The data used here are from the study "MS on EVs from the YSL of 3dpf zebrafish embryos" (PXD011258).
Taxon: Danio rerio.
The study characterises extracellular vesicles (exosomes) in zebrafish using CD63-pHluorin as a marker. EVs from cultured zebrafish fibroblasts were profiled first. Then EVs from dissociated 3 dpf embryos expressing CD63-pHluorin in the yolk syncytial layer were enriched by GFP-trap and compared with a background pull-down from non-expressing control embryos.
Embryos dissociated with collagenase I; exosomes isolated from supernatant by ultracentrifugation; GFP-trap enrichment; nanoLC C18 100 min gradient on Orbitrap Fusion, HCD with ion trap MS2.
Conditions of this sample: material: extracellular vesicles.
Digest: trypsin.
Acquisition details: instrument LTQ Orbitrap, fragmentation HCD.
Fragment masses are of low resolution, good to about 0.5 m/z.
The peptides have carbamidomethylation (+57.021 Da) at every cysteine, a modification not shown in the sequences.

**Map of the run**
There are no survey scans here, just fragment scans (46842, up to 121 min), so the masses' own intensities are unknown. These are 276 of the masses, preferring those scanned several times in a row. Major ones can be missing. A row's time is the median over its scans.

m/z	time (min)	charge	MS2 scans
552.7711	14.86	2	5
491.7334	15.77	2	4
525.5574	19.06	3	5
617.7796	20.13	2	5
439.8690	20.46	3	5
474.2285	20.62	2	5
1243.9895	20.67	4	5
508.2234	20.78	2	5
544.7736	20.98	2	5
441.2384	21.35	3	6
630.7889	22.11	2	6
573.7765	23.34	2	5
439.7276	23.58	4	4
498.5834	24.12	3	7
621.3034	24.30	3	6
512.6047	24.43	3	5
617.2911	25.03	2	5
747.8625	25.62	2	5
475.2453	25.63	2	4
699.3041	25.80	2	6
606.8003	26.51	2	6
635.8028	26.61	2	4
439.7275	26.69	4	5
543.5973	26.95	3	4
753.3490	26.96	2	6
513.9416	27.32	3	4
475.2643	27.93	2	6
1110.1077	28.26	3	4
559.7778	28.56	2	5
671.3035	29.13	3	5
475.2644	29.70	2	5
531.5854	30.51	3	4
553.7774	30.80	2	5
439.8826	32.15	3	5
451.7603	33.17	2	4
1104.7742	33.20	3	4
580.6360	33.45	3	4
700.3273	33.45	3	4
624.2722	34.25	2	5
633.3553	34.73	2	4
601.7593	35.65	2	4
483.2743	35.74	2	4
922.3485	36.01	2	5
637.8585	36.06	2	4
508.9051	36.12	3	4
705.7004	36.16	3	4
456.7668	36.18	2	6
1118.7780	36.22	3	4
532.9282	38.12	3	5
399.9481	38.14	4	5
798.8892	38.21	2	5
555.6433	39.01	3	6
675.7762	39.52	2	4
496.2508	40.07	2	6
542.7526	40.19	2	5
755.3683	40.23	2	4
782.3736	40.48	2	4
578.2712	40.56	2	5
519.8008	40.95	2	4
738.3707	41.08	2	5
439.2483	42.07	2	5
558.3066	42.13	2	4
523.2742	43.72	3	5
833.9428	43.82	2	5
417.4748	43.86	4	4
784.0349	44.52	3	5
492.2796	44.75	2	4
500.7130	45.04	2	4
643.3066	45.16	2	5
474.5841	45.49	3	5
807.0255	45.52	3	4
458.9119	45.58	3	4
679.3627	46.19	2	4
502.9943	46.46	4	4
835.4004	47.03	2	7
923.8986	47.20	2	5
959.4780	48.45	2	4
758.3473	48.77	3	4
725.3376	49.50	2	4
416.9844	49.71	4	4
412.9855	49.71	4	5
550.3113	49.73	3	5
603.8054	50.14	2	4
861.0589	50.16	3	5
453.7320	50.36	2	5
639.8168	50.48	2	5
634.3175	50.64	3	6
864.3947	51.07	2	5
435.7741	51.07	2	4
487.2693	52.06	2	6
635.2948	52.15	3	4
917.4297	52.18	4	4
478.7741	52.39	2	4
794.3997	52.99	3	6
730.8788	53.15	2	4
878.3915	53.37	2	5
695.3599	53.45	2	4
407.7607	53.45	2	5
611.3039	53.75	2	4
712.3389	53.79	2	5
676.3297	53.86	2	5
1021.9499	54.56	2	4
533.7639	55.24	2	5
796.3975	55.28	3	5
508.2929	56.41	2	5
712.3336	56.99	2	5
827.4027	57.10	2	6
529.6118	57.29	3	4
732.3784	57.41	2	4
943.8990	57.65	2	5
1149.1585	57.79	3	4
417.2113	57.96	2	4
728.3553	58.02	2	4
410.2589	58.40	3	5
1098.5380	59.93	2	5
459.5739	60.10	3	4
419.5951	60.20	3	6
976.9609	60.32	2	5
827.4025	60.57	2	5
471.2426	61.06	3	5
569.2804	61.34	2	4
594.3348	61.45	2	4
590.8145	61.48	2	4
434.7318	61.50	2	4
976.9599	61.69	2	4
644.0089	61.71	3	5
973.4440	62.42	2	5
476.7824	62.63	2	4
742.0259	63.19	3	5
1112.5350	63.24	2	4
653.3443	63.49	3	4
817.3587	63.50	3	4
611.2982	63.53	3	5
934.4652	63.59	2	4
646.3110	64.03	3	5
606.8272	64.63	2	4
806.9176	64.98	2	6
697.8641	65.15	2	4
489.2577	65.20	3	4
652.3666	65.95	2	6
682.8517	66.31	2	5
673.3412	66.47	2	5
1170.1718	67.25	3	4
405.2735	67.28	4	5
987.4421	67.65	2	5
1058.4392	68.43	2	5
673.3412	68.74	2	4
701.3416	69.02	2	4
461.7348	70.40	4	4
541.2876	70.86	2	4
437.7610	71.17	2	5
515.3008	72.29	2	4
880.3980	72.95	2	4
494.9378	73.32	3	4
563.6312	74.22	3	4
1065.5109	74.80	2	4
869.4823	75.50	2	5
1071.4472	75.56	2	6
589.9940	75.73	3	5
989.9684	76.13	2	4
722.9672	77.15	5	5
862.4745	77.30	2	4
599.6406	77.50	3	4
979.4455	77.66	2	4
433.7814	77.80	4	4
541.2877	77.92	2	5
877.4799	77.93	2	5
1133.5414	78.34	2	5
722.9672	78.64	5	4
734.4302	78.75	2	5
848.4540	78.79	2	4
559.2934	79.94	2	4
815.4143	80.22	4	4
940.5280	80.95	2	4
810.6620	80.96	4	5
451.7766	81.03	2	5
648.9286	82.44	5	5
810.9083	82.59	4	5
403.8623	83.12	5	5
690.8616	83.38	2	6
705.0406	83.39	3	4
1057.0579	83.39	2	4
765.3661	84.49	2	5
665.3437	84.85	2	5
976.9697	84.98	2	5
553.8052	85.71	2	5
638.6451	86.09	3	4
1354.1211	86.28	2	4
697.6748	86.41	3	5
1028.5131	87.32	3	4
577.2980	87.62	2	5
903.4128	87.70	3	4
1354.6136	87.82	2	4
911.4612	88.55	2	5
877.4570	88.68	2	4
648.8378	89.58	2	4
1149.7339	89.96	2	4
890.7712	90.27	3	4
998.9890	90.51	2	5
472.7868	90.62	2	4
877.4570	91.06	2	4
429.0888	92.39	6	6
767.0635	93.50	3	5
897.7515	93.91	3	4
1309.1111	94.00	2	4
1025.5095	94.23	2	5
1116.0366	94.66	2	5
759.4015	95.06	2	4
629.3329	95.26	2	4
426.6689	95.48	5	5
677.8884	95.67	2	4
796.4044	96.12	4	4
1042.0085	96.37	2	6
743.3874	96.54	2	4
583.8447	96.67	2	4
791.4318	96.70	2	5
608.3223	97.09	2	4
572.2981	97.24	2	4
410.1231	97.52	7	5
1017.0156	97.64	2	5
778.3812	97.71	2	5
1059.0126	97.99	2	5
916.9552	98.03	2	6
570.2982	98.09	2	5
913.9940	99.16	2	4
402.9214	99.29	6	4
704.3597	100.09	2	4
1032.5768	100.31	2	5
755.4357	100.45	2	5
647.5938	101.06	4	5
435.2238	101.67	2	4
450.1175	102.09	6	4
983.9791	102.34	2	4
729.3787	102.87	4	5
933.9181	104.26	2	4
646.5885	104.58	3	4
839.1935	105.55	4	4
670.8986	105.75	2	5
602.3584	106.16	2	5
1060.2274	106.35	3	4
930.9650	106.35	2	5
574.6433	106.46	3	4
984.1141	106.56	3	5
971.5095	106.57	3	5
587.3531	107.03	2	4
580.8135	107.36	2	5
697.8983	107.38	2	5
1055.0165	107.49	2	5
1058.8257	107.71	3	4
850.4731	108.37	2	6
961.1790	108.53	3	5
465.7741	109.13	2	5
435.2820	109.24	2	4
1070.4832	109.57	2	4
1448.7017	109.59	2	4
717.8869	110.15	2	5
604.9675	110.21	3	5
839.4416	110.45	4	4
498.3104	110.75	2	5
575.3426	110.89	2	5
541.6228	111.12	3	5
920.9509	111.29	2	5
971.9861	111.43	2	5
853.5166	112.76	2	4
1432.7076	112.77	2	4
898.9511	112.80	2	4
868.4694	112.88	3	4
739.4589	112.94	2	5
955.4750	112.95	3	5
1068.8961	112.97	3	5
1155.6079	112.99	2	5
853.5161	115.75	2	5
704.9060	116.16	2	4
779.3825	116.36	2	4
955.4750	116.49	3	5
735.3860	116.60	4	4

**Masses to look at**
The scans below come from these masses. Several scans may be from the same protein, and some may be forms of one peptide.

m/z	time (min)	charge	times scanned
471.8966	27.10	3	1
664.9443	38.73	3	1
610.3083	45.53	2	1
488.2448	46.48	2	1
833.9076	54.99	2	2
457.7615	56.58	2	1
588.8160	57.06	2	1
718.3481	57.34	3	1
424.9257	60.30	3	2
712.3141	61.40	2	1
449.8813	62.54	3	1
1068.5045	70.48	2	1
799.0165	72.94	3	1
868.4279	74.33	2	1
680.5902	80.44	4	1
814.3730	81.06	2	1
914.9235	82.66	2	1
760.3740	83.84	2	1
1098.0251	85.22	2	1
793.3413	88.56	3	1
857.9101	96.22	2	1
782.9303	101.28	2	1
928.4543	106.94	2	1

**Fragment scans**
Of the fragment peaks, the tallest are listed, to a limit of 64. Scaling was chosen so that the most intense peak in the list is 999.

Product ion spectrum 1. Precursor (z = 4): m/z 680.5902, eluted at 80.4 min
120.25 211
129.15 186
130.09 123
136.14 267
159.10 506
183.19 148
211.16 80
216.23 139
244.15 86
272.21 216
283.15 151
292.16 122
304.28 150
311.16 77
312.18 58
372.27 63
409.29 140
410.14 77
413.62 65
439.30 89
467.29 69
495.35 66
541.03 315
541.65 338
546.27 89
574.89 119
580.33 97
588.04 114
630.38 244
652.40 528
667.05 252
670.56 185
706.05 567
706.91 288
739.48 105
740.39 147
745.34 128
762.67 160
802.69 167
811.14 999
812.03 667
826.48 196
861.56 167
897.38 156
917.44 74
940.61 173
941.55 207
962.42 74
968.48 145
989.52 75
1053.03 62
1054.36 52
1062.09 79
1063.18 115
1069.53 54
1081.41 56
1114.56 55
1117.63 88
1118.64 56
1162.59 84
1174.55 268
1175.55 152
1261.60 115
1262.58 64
Ions assigned: no assignments
First choice: not identified

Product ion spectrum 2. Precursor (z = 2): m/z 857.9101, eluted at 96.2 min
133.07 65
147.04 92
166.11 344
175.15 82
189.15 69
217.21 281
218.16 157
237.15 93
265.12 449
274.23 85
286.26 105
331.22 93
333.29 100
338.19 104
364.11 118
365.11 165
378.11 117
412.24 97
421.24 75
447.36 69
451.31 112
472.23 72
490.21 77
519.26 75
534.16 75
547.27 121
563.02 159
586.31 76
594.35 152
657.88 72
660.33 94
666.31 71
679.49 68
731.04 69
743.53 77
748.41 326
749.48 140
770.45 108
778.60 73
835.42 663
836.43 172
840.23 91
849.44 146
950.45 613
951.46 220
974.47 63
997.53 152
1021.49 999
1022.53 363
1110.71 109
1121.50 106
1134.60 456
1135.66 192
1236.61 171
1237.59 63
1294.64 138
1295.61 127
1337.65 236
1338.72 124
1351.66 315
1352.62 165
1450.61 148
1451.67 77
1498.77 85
Ions assigned: 175.15: y(1) +R; 338.19: y(2) +Y; 451.31: y(3) +L; 748.41: y(6) +PSL; 835.42: y(7) +S; 950.45: y(8) +D; 1021.49: y(9) +A; 1134.60: y(10) +L; 1294.64: y(11) +C; 1351.66: y(12) +G; 1498.77: y(13) +F; 364.11: b(3) +SEF; 421.24: b(4) +G; 547.27: y(4)-NH3; 189.15: a(2); 666.31: a(6); 749.48: y(6) 13C; 836.43: y(7) 13C; 951.46: y(8) 13C; 1022.53: y(9) 13C; 1135.66: y(10) 13C; 1295.61: y(11) 13C; 1352.62: y(12) 13C
First choice: SEFGCLADSPSLLYR
Probability: 99%
Alternatives: none

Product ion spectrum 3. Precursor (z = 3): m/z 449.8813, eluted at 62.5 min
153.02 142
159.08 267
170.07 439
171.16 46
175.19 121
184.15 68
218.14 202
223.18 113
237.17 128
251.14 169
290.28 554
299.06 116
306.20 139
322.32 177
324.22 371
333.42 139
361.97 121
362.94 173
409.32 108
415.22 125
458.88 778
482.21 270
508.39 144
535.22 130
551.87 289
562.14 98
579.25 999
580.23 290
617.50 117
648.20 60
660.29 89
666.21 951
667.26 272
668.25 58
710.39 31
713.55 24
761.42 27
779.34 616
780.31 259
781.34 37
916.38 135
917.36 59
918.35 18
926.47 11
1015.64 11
Ions assigned: 175.19: y(1) +R; 482.21: y(3) +CF; 579.25: y(4) +P; 290.28: y(4)^2; 666.21: y(5) +S; 779.34: y(6) +L; 916.38: y(7) +H; 458.88: y(7)^2; 306.20: y(7)^3; 1015.64: y(8) +V; 508.39: y(8)^2; 551.87: y(9)^2 +S; 617.50: y(10)^2 +M; 562.14: y(4)-NH3; 648.20: y(5)-H2O; 761.42: y(6)-H2O; 415.22: b(4)-NH3; 218.14: a(2); 580.23: y(4) 13C; 667.26: y(5) 13C; 780.31: y(6) 13C; 917.36: y(7) 13C
First choice: NMSVHLSPCFR
Probability: 99%
Alternatives: none

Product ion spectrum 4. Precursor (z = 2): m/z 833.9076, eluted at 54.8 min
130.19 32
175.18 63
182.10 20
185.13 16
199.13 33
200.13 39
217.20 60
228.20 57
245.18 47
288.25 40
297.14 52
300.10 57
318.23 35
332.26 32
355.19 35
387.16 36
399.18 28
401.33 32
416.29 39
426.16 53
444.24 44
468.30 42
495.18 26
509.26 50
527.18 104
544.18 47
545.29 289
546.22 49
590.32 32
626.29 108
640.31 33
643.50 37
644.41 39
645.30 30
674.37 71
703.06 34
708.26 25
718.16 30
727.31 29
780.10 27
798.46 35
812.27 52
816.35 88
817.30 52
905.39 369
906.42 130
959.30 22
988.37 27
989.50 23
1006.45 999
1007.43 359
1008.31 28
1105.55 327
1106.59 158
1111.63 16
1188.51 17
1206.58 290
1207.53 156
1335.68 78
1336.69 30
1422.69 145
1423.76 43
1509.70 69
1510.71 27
Ions assigned: 175.18: y(1) +R; 288.25: y(2) +L; 401.33: y(3) +I; 545.29: y(5) +GS; 674.37: y(6) +E; 905.39: y(8) +AC; 1006.45: y(9) +T; 1105.55: y(10) +V; 1206.58: y(11) +T; 1335.68: y(12) +E; 1422.69: y(13) +S; 1509.70: y(14) +S; 527.18: y(5)-H2O; 816.35: y(7)-H2O; 988.37: y(9)-H2O; 1188.51: y(11)-H2O; 544.18: b(5)-NH3; 546.22: y(5) 13C; 906.42: y(8) 13C; 1007.43: y(9) 13C; 1106.59: y(10) 13C; 1207.53: y(11) 13C; 1336.69: y(12) 13C; 1423.76: y(13) 13C; 1510.71: y(14) 13C
First choice: RSSETVTACEGSILR as its M+1 isotope
Probability: 90%
Alternatives: none

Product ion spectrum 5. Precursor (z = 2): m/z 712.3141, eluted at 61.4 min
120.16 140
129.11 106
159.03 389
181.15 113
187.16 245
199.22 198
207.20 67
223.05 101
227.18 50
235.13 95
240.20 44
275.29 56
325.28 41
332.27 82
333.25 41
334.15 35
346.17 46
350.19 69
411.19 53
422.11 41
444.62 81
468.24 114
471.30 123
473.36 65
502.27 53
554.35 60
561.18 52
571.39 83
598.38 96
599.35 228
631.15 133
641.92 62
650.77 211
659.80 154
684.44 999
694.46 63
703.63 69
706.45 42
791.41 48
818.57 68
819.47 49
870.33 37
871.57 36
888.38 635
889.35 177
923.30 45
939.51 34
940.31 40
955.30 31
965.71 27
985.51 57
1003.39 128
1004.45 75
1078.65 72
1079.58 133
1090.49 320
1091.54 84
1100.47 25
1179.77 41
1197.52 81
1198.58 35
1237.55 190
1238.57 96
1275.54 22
Ions assigned: 411.19: y(3) +TYK; 468.24: y(4) +G; 631.15: y(5) +Y; 791.41: y(6) +C; 888.38: y(7) +P; 444.62: y(7)^2; 1003.39: y(8) +D; 502.27: y(8)^2; 1090.49: y(9) +S; 1237.55: y(10) +F; 187.16: b(2) +SV; 334.15: b(3) +F; 129.11: y(1)-H2O; 870.33: y(7)-H2O; 659.80: y(11)-H2O^2; 159.03: a(2); 120.16: immonium F; 889.35: y(7) 13C; 1004.45: y(8) 13C; 1091.54: y(9) 13C; 1238.57: y(10) 13C
First choice: SVFSDPCYGTYK
Probability: 99%
Alternatives: none

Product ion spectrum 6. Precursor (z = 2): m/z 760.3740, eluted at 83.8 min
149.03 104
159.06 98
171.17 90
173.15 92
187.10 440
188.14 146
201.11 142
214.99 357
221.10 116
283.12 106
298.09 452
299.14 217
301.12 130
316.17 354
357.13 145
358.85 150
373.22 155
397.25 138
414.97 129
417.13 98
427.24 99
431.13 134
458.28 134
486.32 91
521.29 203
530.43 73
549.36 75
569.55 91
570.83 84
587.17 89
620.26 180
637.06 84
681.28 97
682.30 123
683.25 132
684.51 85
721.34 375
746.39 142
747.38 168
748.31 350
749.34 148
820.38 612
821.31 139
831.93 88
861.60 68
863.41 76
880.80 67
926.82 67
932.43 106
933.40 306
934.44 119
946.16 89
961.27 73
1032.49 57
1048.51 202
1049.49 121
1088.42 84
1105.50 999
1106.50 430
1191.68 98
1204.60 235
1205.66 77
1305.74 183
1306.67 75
Ions assigned: 521.29: y(4); 620.26: y(5) +V; 721.34: y(6) +T; 820.38: y(7) +V; 933.40: y(8) +I; 1048.51: y(9) +D; 1105.50: y(10) +G; 1204.60: y(11) +V; 1305.74: y(12) +T; 214.99: b(2) +DV; 316.17: b(3) +T; 587.17: b(6) +VGD; 298.09: b(3)-H2O; 397.25: b(4)-H2O; 682.30: b(7)-H2O; 187.10: a(2); 821.31: y(7) 13C; 934.44: y(8) 13C; 1049.49: y(9) 13C; 1106.50: y(10) 13C; 1205.66: y(11) 13C; 1306.67: y(12) 13C
First choice: DVTVGDIVTVGECR
Probability: 99%
Alternatives: none

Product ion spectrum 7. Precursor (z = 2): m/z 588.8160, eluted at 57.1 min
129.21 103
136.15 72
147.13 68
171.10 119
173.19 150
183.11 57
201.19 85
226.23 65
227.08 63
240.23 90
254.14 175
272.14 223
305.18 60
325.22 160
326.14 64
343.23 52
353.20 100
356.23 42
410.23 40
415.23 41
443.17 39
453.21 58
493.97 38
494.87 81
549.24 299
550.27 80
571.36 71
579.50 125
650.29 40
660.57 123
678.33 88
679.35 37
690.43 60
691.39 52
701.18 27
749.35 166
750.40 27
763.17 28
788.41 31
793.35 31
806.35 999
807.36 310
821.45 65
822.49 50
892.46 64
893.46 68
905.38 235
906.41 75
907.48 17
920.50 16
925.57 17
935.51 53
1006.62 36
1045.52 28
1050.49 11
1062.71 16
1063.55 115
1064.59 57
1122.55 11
Ions assigned: 147.13: y(1) +K; 305.18: y(3) +SA; 549.24: y(5) +PF; 678.33: y(6) +E; 749.35: y(7) +A; 806.35: y(8) +G; 905.38: y(9) +V; 453.21: y(9)^2; 1006.62: y(10) +T; 1063.55: y(11) +G; 171.10: b(2) +LG; 272.14: b(3) +T; 129.21: y(1)-H2O; 201.19: y(2)-NH3; 788.41: y(8)-H2O; 494.87: y(10)-H2O^2; 1045.52: y(11)-H2O; 254.14: b(3)-H2O; 353.20: b(4)-H2O; 410.23: b(5)-H2O; 343.23: a(4); 550.27: y(5) 13C; 679.35: y(6) 13C; 750.40: y(7) 13C; 807.36: y(8) 13C; 906.41: y(9) 13C; 1064.59: y(11) 13C
First choice: LGTVGAEPFSAK
Probability: 99%
Alternatives: none

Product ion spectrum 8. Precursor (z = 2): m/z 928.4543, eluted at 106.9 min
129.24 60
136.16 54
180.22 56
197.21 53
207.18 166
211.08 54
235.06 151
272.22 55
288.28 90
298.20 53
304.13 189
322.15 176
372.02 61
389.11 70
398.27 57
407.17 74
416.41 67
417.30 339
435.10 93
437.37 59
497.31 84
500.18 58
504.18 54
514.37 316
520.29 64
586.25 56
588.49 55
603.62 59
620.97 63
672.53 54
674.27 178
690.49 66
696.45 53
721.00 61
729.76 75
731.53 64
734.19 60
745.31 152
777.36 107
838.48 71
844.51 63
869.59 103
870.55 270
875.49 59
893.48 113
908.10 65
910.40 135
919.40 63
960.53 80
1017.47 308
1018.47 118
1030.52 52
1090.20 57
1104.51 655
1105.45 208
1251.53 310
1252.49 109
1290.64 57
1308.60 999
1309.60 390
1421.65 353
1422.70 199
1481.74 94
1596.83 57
Ions assigned: 288.28: y(2) +LR; 417.30: y(3) +E; 514.37: y(4) +P; 674.27: y(5) +C; 745.31: y(6) +A; 960.53: y(8) +SQ; 1017.47: y(9) +G; 1104.51: y(10) +S; 1251.53: y(11) +F; 1308.60: y(12) +G; 1421.65: y(13) +L; 235.06: b(2) +SF; 322.15: b(3) +S; 435.10: b(4) +L; 497.31: y(4)-NH3; 500.18: y(9)-H2O^2; 1290.64: y(12)-H2O; 304.13: b(3)-H2O; 207.18: a(2); 407.17: a(4); 520.29: a(5); 919.40: p-H2O^2; 1018.47: y(9) 13C; 1105.45: y(10) 13C; 1252.49: y(11) 13C; 1309.60: y(12) 13C; 1422.70: y(13) 13C
First choice: SFSLLGFSGSQACPELR
Probability: 99%
Alternatives: none

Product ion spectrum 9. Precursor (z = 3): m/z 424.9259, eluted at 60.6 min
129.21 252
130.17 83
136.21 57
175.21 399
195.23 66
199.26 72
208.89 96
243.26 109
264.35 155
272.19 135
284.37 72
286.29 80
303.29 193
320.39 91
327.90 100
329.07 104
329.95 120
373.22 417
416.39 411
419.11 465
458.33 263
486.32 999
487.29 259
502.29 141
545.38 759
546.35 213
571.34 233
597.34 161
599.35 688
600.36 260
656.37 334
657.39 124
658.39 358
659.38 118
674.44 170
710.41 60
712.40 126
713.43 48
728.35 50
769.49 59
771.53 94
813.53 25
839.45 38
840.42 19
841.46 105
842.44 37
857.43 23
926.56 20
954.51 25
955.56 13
Ions assigned: 175.21: y(1) +R; 545.38: y(5); 373.22: y(7)^2 +KA; 857.43: y(8) +I; 486.32: y(9)^2 +I; 303.29: b(3) +NST; 416.39: b(4) +I; 208.89: b(4)^2; 728.35: b(7) +IKA; 841.46: b(8) +I; 286.29: b(3)-NH3; 320.39: b(6)-H2O^2; 710.41: b(7)-H2O; 419.11: p-H2O^3; 546.35: y(5) 13C; 842.44: b(8) 13C
First choice: NSTIIKAITGVR
Probability: 80%
Alternatives: none

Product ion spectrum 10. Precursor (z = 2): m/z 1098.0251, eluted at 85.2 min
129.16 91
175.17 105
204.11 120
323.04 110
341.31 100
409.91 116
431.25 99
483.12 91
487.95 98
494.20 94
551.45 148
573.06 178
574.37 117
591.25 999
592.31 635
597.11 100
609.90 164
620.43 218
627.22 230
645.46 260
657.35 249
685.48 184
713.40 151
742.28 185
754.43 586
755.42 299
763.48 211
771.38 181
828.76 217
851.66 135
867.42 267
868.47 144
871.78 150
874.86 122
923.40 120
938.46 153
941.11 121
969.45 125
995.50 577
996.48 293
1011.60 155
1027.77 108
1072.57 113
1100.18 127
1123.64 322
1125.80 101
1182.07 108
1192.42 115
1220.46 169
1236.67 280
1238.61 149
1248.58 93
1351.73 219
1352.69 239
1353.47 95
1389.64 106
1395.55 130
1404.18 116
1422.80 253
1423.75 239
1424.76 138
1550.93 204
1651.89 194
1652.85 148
Ions assigned: 175.17: y(1) +R; 494.20: y(4) +TSM; 591.25: y(5) +P; 754.43: y(6) +Y; 867.42: y(7) +L; 938.46: y(8) +A; 995.50: y(9) +G; 1123.64: y(10) +Q; 1236.67: y(11) +L; 1351.73: y(12) +D; 1422.80: y(13) +A; 1550.93: y(14) +Q; 1651.89: y(15) +T; 645.46: b(7); 1072.57: b(11); 574.37: y(5)-NH3; 868.47: y(7) 13C; 996.48: y(9) 13C; 1652.85: y(15) 13C
First choice: DGVGSQTQADLQGALYPTSMR
Probability: 99%
Alternatives: none

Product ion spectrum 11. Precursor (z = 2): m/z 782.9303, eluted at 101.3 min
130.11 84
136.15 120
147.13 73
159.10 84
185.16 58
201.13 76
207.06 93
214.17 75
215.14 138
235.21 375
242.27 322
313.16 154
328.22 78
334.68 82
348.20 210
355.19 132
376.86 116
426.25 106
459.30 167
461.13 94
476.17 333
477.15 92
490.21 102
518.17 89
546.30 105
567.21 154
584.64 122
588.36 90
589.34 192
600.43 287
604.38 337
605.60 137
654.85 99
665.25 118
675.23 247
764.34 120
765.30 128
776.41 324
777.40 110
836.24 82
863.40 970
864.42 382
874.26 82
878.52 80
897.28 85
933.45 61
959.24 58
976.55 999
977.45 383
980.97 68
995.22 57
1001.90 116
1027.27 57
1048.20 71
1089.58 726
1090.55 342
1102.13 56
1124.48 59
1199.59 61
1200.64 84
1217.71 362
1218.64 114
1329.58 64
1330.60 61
Ions assigned: 604.38: y(5); 675.23: y(6) +A; 776.41: y(7) +T; 863.40: y(8) +S; 976.55: y(9) +I; 1089.58: y(10) +L; 1217.71: y(11) +Q; 235.21: b(2) +YA; 348.20: b(3) +I; 476.17: b(4) +Q; 589.34: b(5) +L; 1199.59: y(11)-H2O; 1200.64: y(11)-NH3; 600.43: y(11)-H2O^2; 459.30: b(4)-NH3; 207.06: a(2); 933.45: a(9); 477.15: b(4) 13C; 777.40: y(7) 13C; 864.42: y(8) 13C; 977.45: y(9) 13C; 1090.55: y(10) 13C; 1218.64: y(11) 13C
First choice: YAIQLISTAGLVCR
Probability: 99%
Alternatives: none

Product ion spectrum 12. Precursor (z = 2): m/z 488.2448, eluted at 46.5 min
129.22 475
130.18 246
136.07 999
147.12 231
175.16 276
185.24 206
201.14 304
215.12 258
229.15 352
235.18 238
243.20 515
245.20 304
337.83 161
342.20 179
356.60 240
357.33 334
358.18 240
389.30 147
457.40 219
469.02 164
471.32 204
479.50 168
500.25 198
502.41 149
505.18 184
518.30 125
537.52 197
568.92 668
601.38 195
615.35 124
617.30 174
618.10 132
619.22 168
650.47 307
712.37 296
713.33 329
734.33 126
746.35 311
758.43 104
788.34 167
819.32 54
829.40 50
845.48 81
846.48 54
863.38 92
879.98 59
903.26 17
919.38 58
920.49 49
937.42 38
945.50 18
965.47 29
Ions assigned: 147.12: y(1) +K; 357.33: y(3) +LP; 471.32: y(4) +N; 229.15: b(2) +EV; 358.18: b(3) +E; 505.18: b(4) +M[Oxidation]; 619.22: b(5) +N; 129.22: y(1)-H2O; 201.14: a(2); 601.38: y(5)-NH3 or b(5)-H2O; 479.50: p-H2O^2
First choice: EVEM[Oxidation]NLPK
Probability: 98%
Alternatives: none

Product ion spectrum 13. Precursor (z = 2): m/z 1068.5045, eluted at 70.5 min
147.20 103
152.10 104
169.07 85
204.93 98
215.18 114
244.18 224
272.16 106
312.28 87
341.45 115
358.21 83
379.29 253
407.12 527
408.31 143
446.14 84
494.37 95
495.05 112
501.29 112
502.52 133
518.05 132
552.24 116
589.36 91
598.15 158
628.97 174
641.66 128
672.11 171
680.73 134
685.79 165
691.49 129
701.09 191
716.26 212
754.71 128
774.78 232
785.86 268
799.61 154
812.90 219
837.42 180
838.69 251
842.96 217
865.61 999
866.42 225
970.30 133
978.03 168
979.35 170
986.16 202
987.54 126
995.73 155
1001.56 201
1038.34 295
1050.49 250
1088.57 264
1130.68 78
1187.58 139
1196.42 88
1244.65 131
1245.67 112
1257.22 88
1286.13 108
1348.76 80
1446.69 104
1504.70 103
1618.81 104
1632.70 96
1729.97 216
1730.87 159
Ions assigned: 147.20: y(1) +K; 244.18: y(2) +P; 358.21: y(3) +N; 518.05: y(4) +C; 589.36: y(5) +A; 1244.65: y(11); 1632.70: y(15); 1729.97: y(16) +P; 865.61: y(16)^2; 407.12: b(4); 1088.57: b(11); 1187.58: b(12) +V; 1446.69: b(14) +CV; 1618.81: b(16) +TA; 501.29: y(4)-NH3; 1130.68: y(10)-NH3; 379.29: a(4); 408.31: b(4) 13C; 1245.67: y(11) 13C; 1730.87: y(16) 13C
First choice: [Gln->pyro-Glu]-QSAHPPAGYPVVCVTACNPK
Probability: 99%
Alternatives: none

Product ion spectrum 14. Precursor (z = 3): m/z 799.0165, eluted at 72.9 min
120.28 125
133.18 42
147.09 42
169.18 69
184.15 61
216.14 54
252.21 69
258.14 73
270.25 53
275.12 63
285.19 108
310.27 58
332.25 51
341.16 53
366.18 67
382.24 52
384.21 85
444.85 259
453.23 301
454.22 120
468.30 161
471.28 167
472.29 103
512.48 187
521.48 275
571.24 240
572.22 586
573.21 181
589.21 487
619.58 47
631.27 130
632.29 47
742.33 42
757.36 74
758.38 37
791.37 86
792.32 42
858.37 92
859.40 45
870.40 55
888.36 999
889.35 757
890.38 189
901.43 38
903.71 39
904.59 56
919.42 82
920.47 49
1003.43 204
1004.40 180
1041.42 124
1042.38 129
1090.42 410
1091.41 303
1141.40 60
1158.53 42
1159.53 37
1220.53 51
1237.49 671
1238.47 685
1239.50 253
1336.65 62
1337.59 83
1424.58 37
Relative to scan 5, the neutral mass is about 971.41 Da heavier. The peaks in common include that scan's y(4), y(5), y(6), y(7), y(7)^2, y(8), y(9) and y(10). Moved by the same mass: that scan's b(2) to 1158.53 (b(11) here).
Ions assigned: 147.09: y(1) +K; 310.27: y(2) +Y; 468.30: y(4) +GT; 631.27: y(5) +Y; 791.37: y(6) +C; 888.36: y(7) +P; 444.85: y(7)^2; 1003.43: y(8) +D; 1090.42: y(9) +S; 1237.49: y(10) +F; 1336.65: y(11) +V; 216.14: b(2) +QS; 589.21: b(5) +CNV; 757.36: b(7) +PA; 858.37: b(8) +T; 1158.53: b(11) +NSV; 870.40: y(7)-H2O; 1220.53: y(10)-NH3; 571.24: b(5)-H2O; 572.22: b(5)-NH3; 1041.42: b(10)-H2O; 1042.38: b(10)-NH3; 521.48: b(10)-H2O^2; 573.21: b(5)-NH3 13C; 632.29: y(5) 13C; 758.38: b(7) 13C; 792.32: y(6) 13C; 859.40: b(8) 13C; 1091.41: y(9) 13C; 1159.53: b(11) 13C
First choice: QSCNVPATNSVFSDPCYGTYK
Probability: 99%
Alternatives: none

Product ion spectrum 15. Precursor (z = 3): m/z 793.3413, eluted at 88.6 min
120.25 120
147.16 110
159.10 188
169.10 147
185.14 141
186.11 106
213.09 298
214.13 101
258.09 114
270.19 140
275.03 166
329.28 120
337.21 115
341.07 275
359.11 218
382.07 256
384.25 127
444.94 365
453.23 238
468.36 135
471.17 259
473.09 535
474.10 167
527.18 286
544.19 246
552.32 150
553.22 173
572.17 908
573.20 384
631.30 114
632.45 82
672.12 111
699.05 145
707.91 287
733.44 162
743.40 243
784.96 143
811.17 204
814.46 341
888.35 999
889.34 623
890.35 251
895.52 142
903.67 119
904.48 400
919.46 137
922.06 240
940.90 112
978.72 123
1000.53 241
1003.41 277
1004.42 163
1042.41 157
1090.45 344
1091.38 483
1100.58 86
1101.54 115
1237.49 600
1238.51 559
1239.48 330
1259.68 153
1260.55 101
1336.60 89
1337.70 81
Compared with scan 14, this peptide measures about 17.03 Da lighter. The peaks in common include scan 14's y(4), y(5), y(7), y(7)^2, y(8), y(9), y(10) and y(11). Moved by the same mass: that scan's b(5) to 572.17.
Ions assigned: 147.16: y(1) +K; 468.36: y(4) +GTY; 631.30: y(5) +Y; 888.35: y(7) +PC; 444.94: y(7)^2; 1003.41: y(8) +D; 1090.45: y(9) +S; 1237.49: y(10) +F; 1336.60: y(11) +V; 359.11: b(3) +[Gln->pyro-Glu]-QSC; 473.09: b(4) +N; 572.17: b(5) +V; 1042.41: b(10); 341.07: b(3)-H2O; 544.19: a(5); 474.10: b(4) 13C; 573.20: b(5) 13C; 889.34: y(7) 13C; 1004.42: y(8) 13C; 1238.51: y(10) 13C; 1337.70: y(11) 13C
First choice: [Gln->pyro-Glu]-QSCNVPATNSVFSDPCYGTYK
Probability: 99%
Alternatives: none

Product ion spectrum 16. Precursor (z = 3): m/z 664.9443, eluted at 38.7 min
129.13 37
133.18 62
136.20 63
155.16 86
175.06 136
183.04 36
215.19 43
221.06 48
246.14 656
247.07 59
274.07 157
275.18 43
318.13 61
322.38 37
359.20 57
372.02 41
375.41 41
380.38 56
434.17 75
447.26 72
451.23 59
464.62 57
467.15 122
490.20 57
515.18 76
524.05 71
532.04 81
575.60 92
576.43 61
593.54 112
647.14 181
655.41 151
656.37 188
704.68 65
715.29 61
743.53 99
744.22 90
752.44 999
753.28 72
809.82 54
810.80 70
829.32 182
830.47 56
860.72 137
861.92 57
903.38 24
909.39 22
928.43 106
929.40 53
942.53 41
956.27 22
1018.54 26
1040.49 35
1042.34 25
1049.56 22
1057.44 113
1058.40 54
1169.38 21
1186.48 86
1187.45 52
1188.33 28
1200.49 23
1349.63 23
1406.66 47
Ions assigned: 175.06: y(1) +R; 221.06: y(3)^2 +HE; 715.29: y(5) +NC; 829.32: y(6) +N; 928.43: y(7) +V; 1057.44: y(8) +E; 1186.48: y(9) +E; 593.54: y(9)^2; 1349.63: y(10) +Y; 1406.66: y(11) +G; 752.44: y(12)^2 +P; 809.82: y(13)^2 +D; 860.72: y(14)^2 +T; 274.07: b(2) +CI; 490.20: b(4) +TD; 743.53: y(12)-H2O^2; 246.14: a(2); 136.20: immonium Y; 830.47: y(6) 13C; 929.40: y(7) 13C; 1058.40: y(8) 13C; 1187.45: y(9) 13C
First choice: CITDPGYEEVNNCHER
Probability: 99%
Alternatives: none

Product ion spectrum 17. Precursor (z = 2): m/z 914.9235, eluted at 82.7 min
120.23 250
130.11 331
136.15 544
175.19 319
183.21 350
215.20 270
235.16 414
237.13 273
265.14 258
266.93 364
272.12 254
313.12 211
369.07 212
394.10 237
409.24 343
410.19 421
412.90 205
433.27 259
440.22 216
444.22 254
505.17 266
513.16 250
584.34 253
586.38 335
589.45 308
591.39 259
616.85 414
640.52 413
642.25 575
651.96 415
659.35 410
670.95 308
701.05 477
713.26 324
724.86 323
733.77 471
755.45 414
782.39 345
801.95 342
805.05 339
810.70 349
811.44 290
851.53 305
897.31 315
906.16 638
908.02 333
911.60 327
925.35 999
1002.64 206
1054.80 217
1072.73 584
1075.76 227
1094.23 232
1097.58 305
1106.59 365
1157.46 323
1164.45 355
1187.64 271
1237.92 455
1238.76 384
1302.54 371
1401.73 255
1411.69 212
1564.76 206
Ions assigned: 505.17: y(4); 755.45: y(6) +LH; 925.35: y(8) +GL; 1072.73: y(9) +F; 1302.54: y(11) +DD; 651.96: y(11)^2; 1401.73: y(12) +V; 1564.76: y(13) +Y; 265.14: b(2) +YT; 410.19: b(3)-H2O; 237.13: a(2); 642.25: y(5) or b(5); 1187.64: y(10) or b(10); 906.16: p-H2O^2; 120.23: immonium F
First choice: YTYVDDFGLLHNEDK
Probability: 99%
Alternatives: none

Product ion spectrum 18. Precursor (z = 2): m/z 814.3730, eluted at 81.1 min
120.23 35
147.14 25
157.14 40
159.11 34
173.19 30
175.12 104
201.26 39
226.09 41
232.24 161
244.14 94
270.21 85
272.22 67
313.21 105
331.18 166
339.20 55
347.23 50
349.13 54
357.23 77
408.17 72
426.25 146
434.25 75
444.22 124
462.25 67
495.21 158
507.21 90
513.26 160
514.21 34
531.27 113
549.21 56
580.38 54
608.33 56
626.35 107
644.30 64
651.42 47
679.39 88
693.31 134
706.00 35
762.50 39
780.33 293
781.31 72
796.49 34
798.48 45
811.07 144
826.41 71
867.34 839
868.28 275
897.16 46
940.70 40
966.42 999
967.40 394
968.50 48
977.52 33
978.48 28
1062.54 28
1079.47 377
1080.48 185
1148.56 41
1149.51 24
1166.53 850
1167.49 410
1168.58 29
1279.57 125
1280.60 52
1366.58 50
Ions assigned: 232.24: y(2) +GR; 347.23: y(3) +D; 507.21: y(4) +C; 693.31: y(5) +W; 780.33: y(6) +S; 867.34: y(7) +S; 966.42: y(8) +V; 1079.47: y(9) +I; 1166.53: y(10) +S; 1279.57: y(11) +L; 1366.58: y(12) +S; 349.13: b(4); 462.25: b(5) +L; 549.21: b(6) +S; 1062.54: y(9)-NH3; 1148.56: y(10)-H2O; 244.14: b(3)-H2O; 331.18: b(4)-H2O; 444.22: b(5)-H2O; 531.27: b(6)-H2O; 644.30: b(7)-H2O; 147.14: a(2); 175.12: b(2) or y(1); 159.11: immonium W; 781.31: y(6) 13C; 868.28: y(7) 13C; 967.40: y(8) 13C; 1080.48: y(9) 13C; 1167.49: y(10) 13C; 1280.60: y(11) 13C
First choice: SSSSLSIVSSWCDGR
Probability: 99%
Alternatives: none

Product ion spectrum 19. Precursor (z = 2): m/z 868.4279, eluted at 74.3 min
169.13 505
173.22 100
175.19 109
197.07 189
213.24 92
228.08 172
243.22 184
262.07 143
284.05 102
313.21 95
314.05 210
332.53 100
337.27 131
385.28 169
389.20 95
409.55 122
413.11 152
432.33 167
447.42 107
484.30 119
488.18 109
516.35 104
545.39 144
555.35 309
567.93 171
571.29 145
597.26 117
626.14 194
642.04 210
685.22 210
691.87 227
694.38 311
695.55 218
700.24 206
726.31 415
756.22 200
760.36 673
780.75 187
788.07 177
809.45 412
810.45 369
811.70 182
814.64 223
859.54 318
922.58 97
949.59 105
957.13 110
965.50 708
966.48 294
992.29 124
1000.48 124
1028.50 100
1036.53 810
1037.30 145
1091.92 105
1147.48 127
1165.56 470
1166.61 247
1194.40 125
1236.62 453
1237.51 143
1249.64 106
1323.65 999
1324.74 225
Ions assigned: 175.19: y(1) +R; 262.07: y(2) +S; 432.33: y(4) +GI; 694.38: y(6) +YV; 809.45: y(7) +D; 965.50: y(9) +GV; 1036.53: y(10) +A; 1165.56: y(11) +E; 1236.62: y(12) +A; 1323.65: y(13) +S; 760.36: y(15)^2 +PV; 314.05: b(3) +TDP; 413.11: b(4) +V; 571.29: b(6) +SA; 700.24: b(7) +E; 385.28: a(4); 859.54: p-H2O^2; 966.48: y(9) 13C; 1166.61: y(11) 13C; 1237.51: y(12) 13C; 1324.74: y(13) 13C
First choice: TDPVSAEAGVDYVGISR
Probability: 99%
Alternatives: none

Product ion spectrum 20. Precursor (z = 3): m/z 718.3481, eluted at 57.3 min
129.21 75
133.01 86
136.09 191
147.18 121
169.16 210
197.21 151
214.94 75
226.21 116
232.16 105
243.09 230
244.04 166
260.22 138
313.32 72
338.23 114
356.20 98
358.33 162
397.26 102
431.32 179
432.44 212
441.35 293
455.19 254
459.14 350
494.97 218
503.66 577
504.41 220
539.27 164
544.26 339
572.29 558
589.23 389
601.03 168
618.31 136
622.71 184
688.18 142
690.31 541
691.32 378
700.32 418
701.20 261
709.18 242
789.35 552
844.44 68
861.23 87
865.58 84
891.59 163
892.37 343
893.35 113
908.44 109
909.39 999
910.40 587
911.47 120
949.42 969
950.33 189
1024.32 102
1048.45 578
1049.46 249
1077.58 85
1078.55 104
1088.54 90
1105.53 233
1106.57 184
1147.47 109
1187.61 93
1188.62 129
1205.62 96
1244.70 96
Compared with scan 13, the neutral mass is about 17.03 Da heavier. Recurring here: scan 13's y(1), y(5), y(11) and y(16)^2. Shifted by that mass: scan 13's b(11) to 1105.53.
Ions assigned: 147.18: y(1) +K; 589.23: y(5); 690.31: y(6) +T; 789.35: y(7) +V; 949.42: y(8) +C; 1048.45: y(9) +V; 1147.47: y(10) +V; 1244.70: y(11) +P; 622.71: y(11)^2; 865.58: y(16)^2; 618.31: b(6); 909.39: b(9) +AGY; 455.19: b(9)^2; 503.66: b(10)^2 +P; 1105.53: b(11) +V; 129.21: y(1)-H2O; 226.21: y(2)-H2O; 892.37: b(9)-NH3; 544.26: b(11)-H2O^2; 136.09: immonium Y; 893.35: b(9)-NH3 13C; 910.40: b(9) 13C; 950.33: y(8) 13C; 1049.46: y(9) 13C; 1106.57: b(11) 13C
First choice: QSAHPPAGYPVVCVTACNPK
Probability: 99%
Alternatives: none

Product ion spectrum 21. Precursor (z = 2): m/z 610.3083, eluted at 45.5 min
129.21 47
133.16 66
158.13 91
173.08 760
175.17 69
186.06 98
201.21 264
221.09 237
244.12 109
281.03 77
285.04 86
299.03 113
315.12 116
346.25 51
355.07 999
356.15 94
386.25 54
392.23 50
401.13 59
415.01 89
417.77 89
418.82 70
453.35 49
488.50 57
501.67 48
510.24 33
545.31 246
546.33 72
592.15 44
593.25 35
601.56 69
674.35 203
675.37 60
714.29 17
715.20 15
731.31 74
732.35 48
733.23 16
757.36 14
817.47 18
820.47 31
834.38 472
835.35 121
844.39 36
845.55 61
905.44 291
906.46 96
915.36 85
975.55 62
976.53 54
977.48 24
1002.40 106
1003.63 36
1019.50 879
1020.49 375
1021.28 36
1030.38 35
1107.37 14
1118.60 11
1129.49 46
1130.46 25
Ions assigned: 175.17: y(1) +R; 401.13: y(3) +IL; 545.31: y(5) +GS; 674.35: y(6) +E; 834.38: y(7) +C; 417.77: y(7)^2; 905.44: y(8) +A; 453.35: y(8)^2; 1019.50: y(9) +N; 510.24: y(9)^2; 201.21: b(2) +TV; 315.12: b(3) +N; 386.25: b(4) +A; 158.13: y(1)-NH3; 1002.40: y(9)-NH3; 714.29: b(7)-H2O; 915.36: b(9)-NH3; 173.08: a(2); 835.35: y(7) 13C; 906.46: y(8) 13C; 1020.49: y(9) 13C
First choice: TVNACEGSILR
Probability: 99%
Alternatives: none

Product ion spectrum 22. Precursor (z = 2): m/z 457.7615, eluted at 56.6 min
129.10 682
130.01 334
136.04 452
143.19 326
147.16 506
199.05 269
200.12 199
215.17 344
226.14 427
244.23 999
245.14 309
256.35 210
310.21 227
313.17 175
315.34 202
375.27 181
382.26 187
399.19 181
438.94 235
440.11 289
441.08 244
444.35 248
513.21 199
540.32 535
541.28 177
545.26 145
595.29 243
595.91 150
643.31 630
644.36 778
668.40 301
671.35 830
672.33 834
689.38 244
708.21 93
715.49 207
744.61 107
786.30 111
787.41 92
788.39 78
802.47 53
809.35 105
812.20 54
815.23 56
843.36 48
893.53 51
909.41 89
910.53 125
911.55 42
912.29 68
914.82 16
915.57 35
Ions assigned: 147.16: y(1) +K; 244.23: y(2) +P; 375.27: y(3) +M; 689.38: y(6) +TVN; 786.30: y(7) +P; 226.14: b(2) +KP; 540.32: b(5) +TVN; 671.35: b(6) +M; 129.10: y(1)-H2O; 310.21: b(3)-NH3; 541.28: b(5) 13C
First choice: KPTVNMPK
Probability: 98%
Alternatives: none

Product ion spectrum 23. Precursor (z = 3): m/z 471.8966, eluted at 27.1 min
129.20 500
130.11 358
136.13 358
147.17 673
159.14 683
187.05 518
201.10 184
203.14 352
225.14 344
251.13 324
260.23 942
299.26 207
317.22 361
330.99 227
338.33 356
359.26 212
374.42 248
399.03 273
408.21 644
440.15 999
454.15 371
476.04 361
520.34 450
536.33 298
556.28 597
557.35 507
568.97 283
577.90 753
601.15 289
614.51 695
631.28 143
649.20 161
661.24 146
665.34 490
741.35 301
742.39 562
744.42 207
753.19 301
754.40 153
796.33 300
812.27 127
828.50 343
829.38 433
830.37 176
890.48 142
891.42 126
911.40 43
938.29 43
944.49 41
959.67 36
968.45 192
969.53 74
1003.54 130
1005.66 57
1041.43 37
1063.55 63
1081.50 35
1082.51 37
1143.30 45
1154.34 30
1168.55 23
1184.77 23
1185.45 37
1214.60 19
Ions assigned: 147.17: y(1) +K; 260.23: y(2) +I; 753.19: y(6); 890.48: y(7) +H; 1003.54: y(8) +L; 614.51: y(10)^2 +SH; 187.05: b(2) +DA; 661.24: b(6); 330.99: b(6)^2; 911.40: b(8) +SY; 520.34: b(9)^2 +Q; 1154.34: b(10) +D; 577.90: b(10)^2; 129.20: y(1)-H2O; 568.97: b(10)-H2O^2; 159.14: a(2); 136.13: immonium Y
First choice: DASHLHSYQDIK
Probability: 99%
Alternatives: none

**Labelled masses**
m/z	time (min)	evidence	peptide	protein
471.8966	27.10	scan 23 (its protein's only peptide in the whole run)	DASHLHSYQDIK	gpm6bb (rests on one peptide)
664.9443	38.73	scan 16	CITDPGYEEVNNCHER	xab2
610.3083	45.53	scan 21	TVNACEGSILR	a variant or close relative of si:ch211-226h8.14
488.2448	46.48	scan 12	EVEM[Oxidation]NLPK	si:ch211-125o16.4
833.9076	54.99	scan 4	RSSETVTACEGSILR as its M+1 isotope	si:ch211-226h8.14
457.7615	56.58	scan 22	KPTVNMPK	si:ch211-125o16.4
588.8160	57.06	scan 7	LGTVGAEPFSAK	frem2a
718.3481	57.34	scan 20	QSAHPPAGYPVVCVTACNPK	frem2a
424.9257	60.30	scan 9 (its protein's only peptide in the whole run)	NSTIIKAITGVR (uncertain)	jag1b, if the peptide is right (rests on one peptide)
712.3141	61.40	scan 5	SVFSDPCYGTYK	si:ch211-226h8.14
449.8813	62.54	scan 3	NMSVHLSPCFR	rps11
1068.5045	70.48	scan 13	[Gln->pyro-Glu]-QSAHPPAGYPVVCVTACNPK	frem2a
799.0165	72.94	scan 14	QSCNVPATNSVFSDPCYGTYK	si:ch211-226h8.14
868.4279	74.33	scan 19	TDPVSAEAGVDYVGISR	frem2a
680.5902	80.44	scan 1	not assigned	-
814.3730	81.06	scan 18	SSSSLSIVSSWCDGR	si:ch211-226h8.14
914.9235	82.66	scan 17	YTYVDDFGLLHNEDK	p2rx4a
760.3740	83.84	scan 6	DVTVGDIVTVGECR	rps11
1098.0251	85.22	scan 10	DGVGSQTQADLQGALYPTSMR	frem2a
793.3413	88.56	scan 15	[Gln->pyro-Glu]-QSCNVPATNSVFSDPCYGTYK	si:ch211-226h8.14
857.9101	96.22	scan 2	SEFGCLADSPSLLYR	frem2a
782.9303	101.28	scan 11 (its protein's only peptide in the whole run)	YAIQLISTAGLVCR	ruvbl2 (rests on one peptide)
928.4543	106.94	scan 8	SFSLLGFSGSQACPELR	cyp20a1

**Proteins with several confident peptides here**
- Scans 2, 7, 10, 13, 19 and 20: 5 peptides of FRAS1-related extracellular matrix protein 2a isoform X1 (frem2a, A0ACD6B5C5). These scans cover residues 1994-2010, 2335-2354, 2458-2469, 2658-2678 and 2887-2901 of its 3119 residues.
- Scans 3 and 6: 2 peptides of Small ribosomal subunit protein uS17 (rps11, Q7ZV05). These scans cover residues 109-133 of its 159 residues.
- Scans 4, 5, 14, 15, 18 and 21: 5 peptides of Uncharacterized protein isoform X1 (si:ch211-226h8.14, A0AC58IF52) or of its close relatives.
- Scans 12 and 22: 2 peptides of Neuroblast differentiation-associated protein AHNAK (si:ch211-125o16.4, A0A8M2B557). These scans cover residues 416-423 and 614-621 of its 1594 residues.